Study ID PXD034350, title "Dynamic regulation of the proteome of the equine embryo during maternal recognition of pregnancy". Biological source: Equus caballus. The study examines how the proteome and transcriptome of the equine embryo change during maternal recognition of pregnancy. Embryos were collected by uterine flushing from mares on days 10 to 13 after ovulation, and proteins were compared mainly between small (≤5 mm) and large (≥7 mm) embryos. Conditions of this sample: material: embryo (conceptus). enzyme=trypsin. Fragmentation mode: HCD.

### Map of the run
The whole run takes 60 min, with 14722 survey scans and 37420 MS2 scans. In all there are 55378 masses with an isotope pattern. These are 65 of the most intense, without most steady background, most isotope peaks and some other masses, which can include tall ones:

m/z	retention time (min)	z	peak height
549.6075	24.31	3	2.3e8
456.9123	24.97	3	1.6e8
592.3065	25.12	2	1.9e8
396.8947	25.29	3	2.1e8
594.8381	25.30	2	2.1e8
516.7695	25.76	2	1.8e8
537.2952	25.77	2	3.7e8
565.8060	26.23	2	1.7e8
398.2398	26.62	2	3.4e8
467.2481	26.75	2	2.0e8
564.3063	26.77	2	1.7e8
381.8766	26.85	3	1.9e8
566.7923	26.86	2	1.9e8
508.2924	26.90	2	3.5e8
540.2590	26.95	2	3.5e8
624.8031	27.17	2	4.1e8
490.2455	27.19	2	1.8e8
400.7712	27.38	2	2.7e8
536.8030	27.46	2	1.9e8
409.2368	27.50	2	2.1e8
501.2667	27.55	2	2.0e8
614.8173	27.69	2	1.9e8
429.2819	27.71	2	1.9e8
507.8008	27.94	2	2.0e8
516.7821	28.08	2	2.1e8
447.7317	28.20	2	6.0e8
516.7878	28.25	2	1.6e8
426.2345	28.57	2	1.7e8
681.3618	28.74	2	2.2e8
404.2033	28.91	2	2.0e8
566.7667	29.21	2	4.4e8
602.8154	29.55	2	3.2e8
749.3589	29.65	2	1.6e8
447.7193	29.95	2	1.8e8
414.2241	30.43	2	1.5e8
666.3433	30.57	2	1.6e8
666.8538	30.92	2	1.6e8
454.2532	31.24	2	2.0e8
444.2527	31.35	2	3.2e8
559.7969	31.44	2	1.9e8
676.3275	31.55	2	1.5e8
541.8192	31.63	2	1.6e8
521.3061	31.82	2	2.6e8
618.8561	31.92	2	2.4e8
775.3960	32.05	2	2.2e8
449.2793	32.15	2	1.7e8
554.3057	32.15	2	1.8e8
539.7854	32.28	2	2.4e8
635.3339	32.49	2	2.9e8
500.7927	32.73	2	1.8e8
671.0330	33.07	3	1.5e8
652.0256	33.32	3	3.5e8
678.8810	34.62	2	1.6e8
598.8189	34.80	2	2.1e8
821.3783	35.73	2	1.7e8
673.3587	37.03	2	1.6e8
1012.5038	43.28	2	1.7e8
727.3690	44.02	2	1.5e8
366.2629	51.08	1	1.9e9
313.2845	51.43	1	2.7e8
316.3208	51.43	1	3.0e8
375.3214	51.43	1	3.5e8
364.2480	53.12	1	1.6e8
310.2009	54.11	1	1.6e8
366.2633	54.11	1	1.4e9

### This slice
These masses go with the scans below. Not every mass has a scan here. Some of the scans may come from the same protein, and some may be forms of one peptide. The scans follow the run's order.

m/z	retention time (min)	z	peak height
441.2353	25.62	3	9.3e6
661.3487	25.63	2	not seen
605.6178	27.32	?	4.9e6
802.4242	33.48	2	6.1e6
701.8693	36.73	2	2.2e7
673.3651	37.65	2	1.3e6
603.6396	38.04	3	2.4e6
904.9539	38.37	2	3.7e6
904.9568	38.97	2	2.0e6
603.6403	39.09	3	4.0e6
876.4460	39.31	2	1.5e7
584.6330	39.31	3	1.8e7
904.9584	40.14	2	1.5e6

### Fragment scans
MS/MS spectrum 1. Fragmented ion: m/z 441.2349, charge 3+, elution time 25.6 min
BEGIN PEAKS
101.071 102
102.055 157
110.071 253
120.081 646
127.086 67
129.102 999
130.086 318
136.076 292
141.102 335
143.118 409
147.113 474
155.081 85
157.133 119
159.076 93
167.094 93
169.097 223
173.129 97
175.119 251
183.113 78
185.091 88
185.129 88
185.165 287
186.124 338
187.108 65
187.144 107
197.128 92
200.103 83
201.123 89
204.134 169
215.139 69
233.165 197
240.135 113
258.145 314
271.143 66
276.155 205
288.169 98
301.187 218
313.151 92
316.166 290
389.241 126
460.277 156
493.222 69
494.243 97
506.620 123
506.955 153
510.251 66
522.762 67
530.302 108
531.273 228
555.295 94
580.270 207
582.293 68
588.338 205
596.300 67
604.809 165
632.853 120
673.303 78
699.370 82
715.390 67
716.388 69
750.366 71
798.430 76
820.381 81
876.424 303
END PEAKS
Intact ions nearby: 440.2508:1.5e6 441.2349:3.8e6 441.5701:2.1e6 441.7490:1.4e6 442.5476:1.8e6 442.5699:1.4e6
Peptide: IFK[+57.0215]C[+57.0215]QGAALEK
Reliability: fair, 80%
Competing matches: [+57.0215]-IFKC[+57.0215]QGAALEK (speculative, 5%)
Interpreted peaks, taking the likeliest candidate: {"immonium Q": 101.071, "immonium E": 102.055, "immonium F": 120.081, "y1-H2O": 129.102, "y1-NH3": 130.086, "y1": 147.113, "internal GAA": 200.103, "a2": 233.165, "y2-H2O": 258.145, "y2": 276.155, "y3": 389.241, "y4": 460.277, "internal FK[+57.0215]C[+57.0215]": 493.222, "y9-NH3++": 522.762, "y9++": 531.273, "y6": 588.338, "y10-NH3++": 596.300, "y10++": 604.809, "y7-NH3": 699.370, "y7": 716.388, "y8": 876.424}

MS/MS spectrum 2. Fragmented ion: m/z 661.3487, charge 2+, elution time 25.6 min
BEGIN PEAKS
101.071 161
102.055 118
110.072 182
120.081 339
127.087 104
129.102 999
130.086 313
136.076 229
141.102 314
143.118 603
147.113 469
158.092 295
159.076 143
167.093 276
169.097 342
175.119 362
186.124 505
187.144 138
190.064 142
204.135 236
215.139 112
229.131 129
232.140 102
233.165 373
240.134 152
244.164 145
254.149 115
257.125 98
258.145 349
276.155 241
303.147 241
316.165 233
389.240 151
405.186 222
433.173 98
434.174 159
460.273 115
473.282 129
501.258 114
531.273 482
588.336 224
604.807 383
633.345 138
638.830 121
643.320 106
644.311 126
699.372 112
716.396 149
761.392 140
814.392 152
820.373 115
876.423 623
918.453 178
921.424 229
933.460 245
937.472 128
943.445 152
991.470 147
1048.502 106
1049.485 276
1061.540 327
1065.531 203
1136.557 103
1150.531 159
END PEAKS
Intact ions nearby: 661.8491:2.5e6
Peptide: IFK[+57.0215]C[+57.0215]QGAALEK
Reliability: good, 90%
Competing matches: nothing close
Interpreted peaks: {"immonium Q": 101.071, "immonium E": 102.055, "immonium F": 120.081, "y1-H2O": 129.102, "y1-NH3": 130.086, "y1": 147.113, "a2": 233.165, "internal QGA": 257.125, "y2-H2O": 258.145, "y2": 276.155, "y3": 389.240, "y4": 460.273, "y9++": 531.273, "y6": 588.336, "y10++": 604.807, "y7-NH3": 699.372, "y7": 716.396, "y8": 876.423, "b8": 933.460, "y9": 1061.540}

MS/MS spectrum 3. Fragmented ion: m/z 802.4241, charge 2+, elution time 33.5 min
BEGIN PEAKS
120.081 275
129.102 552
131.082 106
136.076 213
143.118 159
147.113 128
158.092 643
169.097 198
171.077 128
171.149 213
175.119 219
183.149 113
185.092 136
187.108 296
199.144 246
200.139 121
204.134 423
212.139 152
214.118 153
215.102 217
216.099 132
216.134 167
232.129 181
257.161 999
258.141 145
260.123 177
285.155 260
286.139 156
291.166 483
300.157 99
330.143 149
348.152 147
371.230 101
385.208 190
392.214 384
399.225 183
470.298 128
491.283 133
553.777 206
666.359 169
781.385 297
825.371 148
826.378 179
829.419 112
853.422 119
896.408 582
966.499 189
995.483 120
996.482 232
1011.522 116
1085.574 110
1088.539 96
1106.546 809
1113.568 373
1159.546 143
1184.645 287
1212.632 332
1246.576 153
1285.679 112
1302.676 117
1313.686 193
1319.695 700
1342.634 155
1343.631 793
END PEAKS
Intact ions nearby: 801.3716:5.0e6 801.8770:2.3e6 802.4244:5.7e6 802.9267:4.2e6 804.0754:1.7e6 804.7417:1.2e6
Peptide: VVEGLPIN[+0.9840]DFSREK
Reliability: firm, 99%
Competing matches: nothing close
Interpreted peaks: {"immonium F": 120.081, "y1-H2O": 129.102, "y1": 147.113, "a2": 171.149, "b2": 199.144, "internal VEG": 286.139, "internal EGL": 300.157, "b4": 385.208, "internal VEGL": 399.225, "y9++": 553.777, "y5": 666.359, "y6": 781.385, "y7": 896.408, "y9-H2O": 1088.539, "y9": 1106.546}

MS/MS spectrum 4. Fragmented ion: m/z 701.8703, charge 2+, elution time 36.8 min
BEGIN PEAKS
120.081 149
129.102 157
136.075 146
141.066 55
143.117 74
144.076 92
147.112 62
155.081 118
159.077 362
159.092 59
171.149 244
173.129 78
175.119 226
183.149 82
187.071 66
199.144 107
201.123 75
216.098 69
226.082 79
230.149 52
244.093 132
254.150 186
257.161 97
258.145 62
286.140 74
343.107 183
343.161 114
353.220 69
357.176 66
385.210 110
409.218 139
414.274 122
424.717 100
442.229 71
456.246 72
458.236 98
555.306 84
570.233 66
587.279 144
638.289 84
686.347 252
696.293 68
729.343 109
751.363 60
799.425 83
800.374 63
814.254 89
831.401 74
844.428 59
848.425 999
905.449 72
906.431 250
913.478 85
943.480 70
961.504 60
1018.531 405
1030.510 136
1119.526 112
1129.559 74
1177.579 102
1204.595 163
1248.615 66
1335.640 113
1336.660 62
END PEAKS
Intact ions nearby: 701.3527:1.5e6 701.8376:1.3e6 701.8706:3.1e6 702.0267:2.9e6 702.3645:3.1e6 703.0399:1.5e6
Peptide: VVE[+57.0215]GLPINDFSR
Reliability: good, 85%
Competing matches: nothing close
Interpreted peaks: {"immonium F": 120.081, "a2": 171.149, "y1": 175.119, "b2": 199.144, "internal VE[+57.0215]G": 343.161, "internal E[+57.0215]GL": 357.176, "b3": 385.210, "y3": 409.218, "y7++": 424.717, "b4": 442.229, "internal VE[+57.0215]GL": 456.246, "internal PINDF": 587.279, "y5": 638.289, "y7-NH3": 831.401, "y7": 848.425, "y8": 961.504, "y9": 1018.531, "y10": 1204.595}

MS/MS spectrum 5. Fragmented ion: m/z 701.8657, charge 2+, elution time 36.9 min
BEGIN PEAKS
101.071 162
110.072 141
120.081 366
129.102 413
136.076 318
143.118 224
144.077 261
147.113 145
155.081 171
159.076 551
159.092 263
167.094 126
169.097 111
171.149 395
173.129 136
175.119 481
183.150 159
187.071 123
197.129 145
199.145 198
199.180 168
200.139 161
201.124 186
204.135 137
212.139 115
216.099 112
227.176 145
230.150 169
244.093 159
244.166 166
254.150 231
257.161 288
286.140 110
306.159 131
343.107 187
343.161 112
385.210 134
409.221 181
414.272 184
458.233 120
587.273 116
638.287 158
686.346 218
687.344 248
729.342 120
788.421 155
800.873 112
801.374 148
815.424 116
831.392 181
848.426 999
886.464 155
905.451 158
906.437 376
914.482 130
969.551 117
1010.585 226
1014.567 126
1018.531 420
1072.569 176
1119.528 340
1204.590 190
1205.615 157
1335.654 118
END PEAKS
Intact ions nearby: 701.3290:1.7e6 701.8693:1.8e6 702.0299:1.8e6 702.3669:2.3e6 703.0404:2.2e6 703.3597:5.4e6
Same precursor as scan 4 and at about the same time. The peaks in common include that scan's b2, b3, y1, y3, y5, y7, y9 and y10.
Peptide: VVE[+57.0215]GLPINDFSR
Reliability: fair, 75%
Competing matches: nothing close
Interpreted peaks: {"immonium F": 120.081, "a2": 171.149, "y1": 175.119, "b2": 199.145, "internal VE[+57.0215]G": 343.161, "b3": 385.210, "y3": 409.221, "y5": 638.287, "y7-NH3": 831.392, "y7": 848.426, "y9": 1018.531, "y10": 1204.590}

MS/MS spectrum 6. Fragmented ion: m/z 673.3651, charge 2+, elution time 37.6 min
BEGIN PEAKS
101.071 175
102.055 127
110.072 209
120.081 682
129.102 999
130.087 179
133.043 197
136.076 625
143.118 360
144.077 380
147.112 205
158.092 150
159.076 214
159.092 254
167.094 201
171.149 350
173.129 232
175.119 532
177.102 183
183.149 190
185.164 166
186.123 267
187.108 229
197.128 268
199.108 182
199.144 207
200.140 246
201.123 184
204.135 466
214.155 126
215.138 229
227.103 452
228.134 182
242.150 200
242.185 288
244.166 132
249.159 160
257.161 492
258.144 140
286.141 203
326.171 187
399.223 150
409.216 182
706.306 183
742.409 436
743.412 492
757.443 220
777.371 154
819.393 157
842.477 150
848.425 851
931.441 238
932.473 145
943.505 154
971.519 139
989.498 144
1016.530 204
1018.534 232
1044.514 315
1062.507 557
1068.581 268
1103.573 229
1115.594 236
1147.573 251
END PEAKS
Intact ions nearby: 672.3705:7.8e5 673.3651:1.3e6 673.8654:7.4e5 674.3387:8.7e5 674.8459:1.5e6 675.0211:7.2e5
Against scan 4, this peptide measures about 57.01 Da lighter. Shared peaks include that scan's b2, y1, y3, y7 and y9. Shifted by that mass: that scan's y10 to 1147.573.
Peptide: VVEGLPINDFSR
Reliability: good, 90%
Competing matches: nothing close
Interpreted peaks: {"immonium E": 102.055, "immonium F": 120.081, "y1-NH3": 158.092, "a2": 171.149, "y1": 175.119, "b2": 199.144, "internal VEG": 286.141, "internal VEGL": 399.223, "y3": 409.216, "y7": 848.425, "y8-H2O": 943.505, "y9": 1018.534, "y10": 1147.573}

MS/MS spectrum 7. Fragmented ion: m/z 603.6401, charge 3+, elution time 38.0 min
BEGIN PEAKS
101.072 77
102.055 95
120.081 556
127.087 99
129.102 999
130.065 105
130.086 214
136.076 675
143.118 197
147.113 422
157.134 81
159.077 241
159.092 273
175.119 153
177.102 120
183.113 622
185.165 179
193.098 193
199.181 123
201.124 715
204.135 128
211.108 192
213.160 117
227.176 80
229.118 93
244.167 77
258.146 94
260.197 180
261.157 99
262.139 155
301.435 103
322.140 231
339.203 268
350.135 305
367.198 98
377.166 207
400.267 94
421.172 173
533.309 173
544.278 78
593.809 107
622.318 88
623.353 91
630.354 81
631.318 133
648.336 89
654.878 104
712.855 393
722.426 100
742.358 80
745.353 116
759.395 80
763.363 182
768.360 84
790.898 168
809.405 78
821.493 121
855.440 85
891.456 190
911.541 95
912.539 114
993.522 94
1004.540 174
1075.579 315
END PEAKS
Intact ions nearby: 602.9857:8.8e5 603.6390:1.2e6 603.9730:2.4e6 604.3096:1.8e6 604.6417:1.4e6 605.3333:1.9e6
Peptide: EVGVYE[+57.0215]ALKDDSWLK
Reliability: fair, 75%
Competing matches: nothing close
Interpreted peaks: {"a1": 102.055, "y1-H2O": 129.102, "y1-NH3": 130.086, "immonium Y": 136.076, "y1": 147.113, "immonium W": 159.092, "a2": 201.124, "b2-H2O": 211.108, "b2": 229.118, "a3": 258.146, "y2": 260.197, "internal YE[+57.0215]-CO": 322.140, "internal YE[+57.0215]": 350.135, "b4-H2O": 367.198, "internal YE[+57.0215]A": 421.172, "y4": 533.309, "y10-H2O++": 622.318, "y10++": 631.318, "y5": 648.336, "y11++": 712.855, "y6-H2O": 745.353, "y6": 763.363, "y13++": 790.898, "y7": 891.456, "y8": 1004.540, "y9": 1075.579}

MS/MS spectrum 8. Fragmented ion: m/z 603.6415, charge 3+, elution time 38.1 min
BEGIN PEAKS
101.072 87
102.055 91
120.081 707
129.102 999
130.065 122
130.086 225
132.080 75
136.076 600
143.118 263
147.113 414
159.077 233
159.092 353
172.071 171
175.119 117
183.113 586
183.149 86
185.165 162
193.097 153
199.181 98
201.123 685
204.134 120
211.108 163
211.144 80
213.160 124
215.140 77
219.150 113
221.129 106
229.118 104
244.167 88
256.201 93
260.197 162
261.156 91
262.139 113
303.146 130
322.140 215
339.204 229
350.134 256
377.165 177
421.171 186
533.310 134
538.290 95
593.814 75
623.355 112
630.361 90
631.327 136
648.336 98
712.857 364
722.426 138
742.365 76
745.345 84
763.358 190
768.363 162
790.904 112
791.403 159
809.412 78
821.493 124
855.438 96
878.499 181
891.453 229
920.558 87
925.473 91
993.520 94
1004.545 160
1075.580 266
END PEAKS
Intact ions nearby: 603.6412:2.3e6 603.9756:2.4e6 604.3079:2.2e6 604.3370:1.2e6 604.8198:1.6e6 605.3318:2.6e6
Peptide: EVGVYE[+57.0215]ALKDDSWLK
Reliability: good, 90%
Competing matches: nothing close
Interpreted peaks: {"a1": 102.055, "y1-H2O": 129.102, "y1-NH3": 130.086, "immonium Y": 136.076, "y1": 147.113, "immonium W": 159.092, "a2": 201.123, "b2-H2O": 211.108, "b2": 229.118, "y2": 260.197, "internal YE[+57.0215]A": 421.171, "y4": 533.310, "y9++": 538.290, "y10++": 631.327, "y5": 648.336, "y11++": 712.857, "y6-H2O": 745.345, "y6": 763.358, "y13++": 790.904, "y13++ iso1": 791.403, "y7": 891.453, "y8": 1004.545, "y9": 1075.580}

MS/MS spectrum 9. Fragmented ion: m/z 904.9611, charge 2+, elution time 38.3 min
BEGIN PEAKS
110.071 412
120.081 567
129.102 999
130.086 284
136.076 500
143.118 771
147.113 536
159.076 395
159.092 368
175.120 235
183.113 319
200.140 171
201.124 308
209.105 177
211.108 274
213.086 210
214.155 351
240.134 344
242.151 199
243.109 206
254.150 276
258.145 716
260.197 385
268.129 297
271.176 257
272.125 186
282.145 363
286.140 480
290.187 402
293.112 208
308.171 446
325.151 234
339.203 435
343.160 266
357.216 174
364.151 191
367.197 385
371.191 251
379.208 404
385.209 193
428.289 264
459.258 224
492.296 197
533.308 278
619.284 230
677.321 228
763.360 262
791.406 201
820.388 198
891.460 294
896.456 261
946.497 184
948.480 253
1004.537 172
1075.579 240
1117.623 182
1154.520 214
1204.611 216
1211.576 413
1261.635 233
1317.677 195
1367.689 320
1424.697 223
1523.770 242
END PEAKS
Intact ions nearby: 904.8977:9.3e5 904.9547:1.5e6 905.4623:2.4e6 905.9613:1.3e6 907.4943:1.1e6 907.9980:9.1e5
Same neutral mass as scan 8, at another charge and at about the same time. Shared peaks include scan 8's y1, y2, y4, y6, y7, y8 and y9.
Peptide: EVGVYE[+57.0215]ALKDDSWLK
Reliability: fair, 70%
Competing matches: nothing close
Interpreted peaks: {"y1-H2O": 129.102, "y1-NH3": 130.086, "immonium Y": 136.076, "y1": 147.113, "immonium W": 159.092, "a2": 201.124, "b2-H2O": 211.108, "a3": 258.145, "y2": 260.197, "b3-H2O": 268.129, "b3": 286.140, "b4-H2O": 367.197, "internal E[+57.0215]AL": 371.191, "b4": 385.209, "y4": 533.308, "y6": 763.360, "y7": 891.460, "y8": 1004.537, "y9": 1075.579, "y10": 1261.635, "y11": 1424.697, "y12": 1523.770}

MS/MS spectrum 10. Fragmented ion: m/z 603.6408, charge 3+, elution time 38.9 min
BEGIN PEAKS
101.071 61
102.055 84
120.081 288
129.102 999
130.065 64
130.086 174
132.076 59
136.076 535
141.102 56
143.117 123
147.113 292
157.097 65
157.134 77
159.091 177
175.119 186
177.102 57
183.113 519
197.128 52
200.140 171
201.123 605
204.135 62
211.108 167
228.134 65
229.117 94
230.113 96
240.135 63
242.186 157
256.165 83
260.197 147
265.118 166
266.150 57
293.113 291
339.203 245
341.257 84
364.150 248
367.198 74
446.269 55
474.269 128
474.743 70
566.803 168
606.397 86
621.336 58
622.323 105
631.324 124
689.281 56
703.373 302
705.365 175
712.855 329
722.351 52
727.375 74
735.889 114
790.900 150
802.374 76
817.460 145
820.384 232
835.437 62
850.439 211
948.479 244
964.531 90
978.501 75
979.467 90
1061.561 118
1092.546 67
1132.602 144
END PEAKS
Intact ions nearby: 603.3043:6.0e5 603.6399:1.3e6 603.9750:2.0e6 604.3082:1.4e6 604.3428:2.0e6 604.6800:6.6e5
Same precursor as scan 8. A modification may sit on another residue here, which would move the fragments between the two sites. Shared peaks include scan 8's b2, y1, y2, y10++, y11++ and y13++.
Peptide: EVGVYEALKDD[+57.0215]SWLK
Reliability: fair, 65%
Competing matches: EVGVYEALKD[+57.0215]DSWLK (speculative, 10%)
Interpreted peaks, taking the likeliest candidate: {"a1": 102.055, "y1-H2O": 129.102, "y1-NH3": 130.086, "immonium Y": 136.076, "y1": 147.113, "internal VG": 157.097, "immonium W": 159.091, "a2": 201.123, "b2-H2O": 211.108, "b2": 229.117, "y2-H2O": 242.186, "internal VGV": 256.165, "y2": 260.197, "internal YE-CO": 265.118, "internal YE": 293.113, "internal YEA": 364.150, "b4-H2O": 367.198, "y7++": 474.743, "y9++": 566.803, "y10-H2O++": 622.323, "y10++": 631.324, "y11++": 712.855, "y13++": 790.900, "y6-H2O": 802.374, "y6": 820.384, "y7": 948.479, "y8": 1061.561, "y9": 1132.602}

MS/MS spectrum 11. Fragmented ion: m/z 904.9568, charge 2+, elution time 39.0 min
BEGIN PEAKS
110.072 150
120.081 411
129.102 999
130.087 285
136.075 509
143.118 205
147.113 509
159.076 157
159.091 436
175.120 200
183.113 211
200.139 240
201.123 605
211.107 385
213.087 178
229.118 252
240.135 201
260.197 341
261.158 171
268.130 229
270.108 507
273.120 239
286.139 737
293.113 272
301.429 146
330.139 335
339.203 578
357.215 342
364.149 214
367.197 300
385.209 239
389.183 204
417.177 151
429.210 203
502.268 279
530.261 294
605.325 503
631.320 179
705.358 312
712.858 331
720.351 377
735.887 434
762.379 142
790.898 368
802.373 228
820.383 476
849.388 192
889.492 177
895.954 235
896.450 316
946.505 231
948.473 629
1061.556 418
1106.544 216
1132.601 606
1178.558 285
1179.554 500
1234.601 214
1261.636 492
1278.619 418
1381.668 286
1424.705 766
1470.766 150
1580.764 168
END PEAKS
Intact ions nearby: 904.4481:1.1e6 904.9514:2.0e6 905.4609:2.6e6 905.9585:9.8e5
Same neutral mass as scan 8, at another charge. A modification may sit on another residue here, which would move the fragments between the two sites. Recurring here: scan 8's b2, y1, y2, y10++, y11++ and y13++.
Peptide: EVGVYEALKDD[+57.0215]SWLK
Reliability: fair, 70%
Competing matches: nothing close
Interpreted peaks: {"y1-H2O": 129.102, "y1-NH3": 130.087, "immonium Y": 136.075, "y1": 147.113, "immonium W": 159.091, "a2": 201.123, "b2-H2O": 211.107, "b2": 229.118, "y2": 260.197, "b3-H2O": 268.130, "b3": 286.139, "internal YE": 293.113, "a4": 357.215, "internal YEA": 364.149, "b4-H2O": 367.197, "b4": 385.209, "b5-H2O": 530.261, "y10++": 631.320, "y5": 705.358, "y11++": 712.858, "y12++": 762.379, "y13++": 790.898, "y6-H2O": 802.373, "y6": 820.383, "precursor-H2O++": 895.954, "precursor-NH3++": 896.450, "y7": 948.473, "y8": 1061.556, "y9": 1132.601, "y10": 1261.636, "y11": 1424.705}

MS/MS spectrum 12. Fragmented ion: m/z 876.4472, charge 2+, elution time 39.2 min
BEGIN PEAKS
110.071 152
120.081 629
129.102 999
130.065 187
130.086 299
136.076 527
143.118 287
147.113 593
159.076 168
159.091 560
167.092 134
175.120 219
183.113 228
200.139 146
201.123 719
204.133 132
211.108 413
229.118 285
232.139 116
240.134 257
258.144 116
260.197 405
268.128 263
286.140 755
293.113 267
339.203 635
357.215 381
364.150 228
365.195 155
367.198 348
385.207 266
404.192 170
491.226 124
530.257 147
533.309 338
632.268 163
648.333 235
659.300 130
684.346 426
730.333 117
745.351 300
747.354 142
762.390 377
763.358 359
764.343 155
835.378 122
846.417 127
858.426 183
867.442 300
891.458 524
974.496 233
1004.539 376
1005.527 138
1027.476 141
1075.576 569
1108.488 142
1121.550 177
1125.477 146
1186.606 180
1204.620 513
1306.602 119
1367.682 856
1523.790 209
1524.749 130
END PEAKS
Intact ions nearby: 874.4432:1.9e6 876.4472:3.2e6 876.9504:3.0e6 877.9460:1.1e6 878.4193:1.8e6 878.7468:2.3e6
Relative to scan 8, the neutral mass is about 57.02 Da lighter. Shared peaks include that scan's y1, y2, y4, y5, y6, y7, y8 and y9. Shifted by that mass, divided by the ion's charge: that scan's y11++ to 684.346, y13++ to 762.390.
Peptide: EVGVYEALKDDSWLK
Reliability: firm, 99%
Competing matches: nothing close
Interpreted peaks: {"y1-H2O": 129.102, "y1-NH3": 130.086, "immonium Y": 136.076, "y1": 147.113, "immonium W": 159.091, "a2": 201.123, "b2-H2O": 211.108, "b2": 229.118, "a3": 258.144, "y2": 260.197, "b3-H2O": 268.128, "b3": 286.140, "internal YE": 293.113, "a4": 357.215, "internal YEA": 364.150, "b4-H2O": 367.198, "b4": 385.207, "b5-H2O": 530.257, "y4": 533.309, "y5": 648.333, "b6-H2O": 659.300, "y11++": 684.346, "b7-H2O": 730.333, "y6-H2O": 745.351, "y13++": 762.390, "y6": 763.358, "precursor-H2O++": 867.442, "y7": 891.458, "y8": 1004.539, "y9": 1075.576, "y10-H2O": 1186.606, "y10": 1204.620, "b12": 1306.602, "y11": 1367.682}

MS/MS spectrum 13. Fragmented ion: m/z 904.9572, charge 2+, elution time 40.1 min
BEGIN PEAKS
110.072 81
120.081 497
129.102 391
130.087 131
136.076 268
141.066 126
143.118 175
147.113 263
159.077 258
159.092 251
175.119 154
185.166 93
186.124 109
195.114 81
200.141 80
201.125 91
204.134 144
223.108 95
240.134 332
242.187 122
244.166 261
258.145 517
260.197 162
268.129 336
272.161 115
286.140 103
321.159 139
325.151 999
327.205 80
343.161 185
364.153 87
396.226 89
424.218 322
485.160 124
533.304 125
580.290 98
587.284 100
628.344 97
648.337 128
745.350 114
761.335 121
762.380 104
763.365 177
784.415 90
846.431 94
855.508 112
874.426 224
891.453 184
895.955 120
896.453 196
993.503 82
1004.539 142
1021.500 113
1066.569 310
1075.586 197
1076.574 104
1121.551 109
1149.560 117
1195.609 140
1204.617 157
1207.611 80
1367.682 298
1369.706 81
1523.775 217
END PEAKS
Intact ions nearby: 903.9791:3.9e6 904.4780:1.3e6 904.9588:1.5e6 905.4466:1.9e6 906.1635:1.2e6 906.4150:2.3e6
Same neutral mass as scan 8, at another charge, but 2 min later. A modification may sit on another residue here, which would move the fragments between the two sites. Shared peaks include scan 8's y1, y2, y4, y5, y6, y7, y8 and y9.
Peptide: E[+57.0215]VGVYEALKDDSWLK
Reliability: tentative, 60%
Competing matches: [+57.0215]-EVGVYEALKDDSWLK (speculative, 5%)
Interpreted peaks, taking the likeliest candidate: {"y1-H2O": 129.102, "y1-NH3": 130.087, "immonium Y": 136.076, "y1": 147.113, "a1": 159.077, "immonium W": 159.092, "y2-H2O": 242.187, "a2": 258.145, "y2": 260.197, "b2-H2O": 268.129, "b2": 286.140, "b3-H2O": 325.151, "b3": 343.161, "internal YEA": 364.153, "b4-H2O": 424.218, "y4": 533.304, "b5-H2O": 587.284, "y5": 648.337, "y6-H2O": 745.350, "y13++": 762.380, "y6": 763.365, "y7-NH3": 874.426, "y7": 891.453, "precursor-H2O++": 895.955, "precursor-NH3++": 896.453, "y8": 1004.539, "y9": 1075.586, "y10": 1204.617, "y11": 1367.682, "y13": 1523.775}

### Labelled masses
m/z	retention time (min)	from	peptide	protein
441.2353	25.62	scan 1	IFK[+57.0215]C[+57.0215]QGAALEK (site uncertain)	MDH1
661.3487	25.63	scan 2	IFK[+57.0215]C[+57.0215]QGAALEK	MDH1
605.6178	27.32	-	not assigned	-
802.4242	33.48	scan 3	VVEGLPIN[+0.9840]DFSREK	MDH1
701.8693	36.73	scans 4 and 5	VVE[+57.0215]GLPINDFSR	MDH1
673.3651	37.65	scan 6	VVEGLPINDFSR	MDH1
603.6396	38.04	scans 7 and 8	EVGVYE[+57.0215]ALKDDSWLK	MDH1
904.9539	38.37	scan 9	EVGVYE[+57.0215]ALKDDSWLK (uncertain)	MDH1, if the peptide is right
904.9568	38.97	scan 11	EVGVYEALKDD[+57.0215]SWLK (uncertain)	MDH1, if the peptide is right
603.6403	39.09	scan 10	EVGVYEALKDD[+57.0215]SWLK (uncertain)	MDH1, if the peptide is right
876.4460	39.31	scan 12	EVGVYEALKDDSWLK	MDH1
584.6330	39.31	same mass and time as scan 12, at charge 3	EVGVYEALKDDSWLK	MDH1
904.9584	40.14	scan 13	E[+57.0215]VGVYEALKDDSWLK (uncertain)	MDH1, if the peptide is right

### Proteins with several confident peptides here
- Scans 1, 2, 3, 4, 6, 8 and 12: 4 peptides of Malate dehydrogenase (MDH1, A0A9L0S5Z4). These scans cover residues 126-136, 224-238 and 317-330 of its 352 residues. Scans 5, 7, 9, 10, 11 and 13 may belong here too.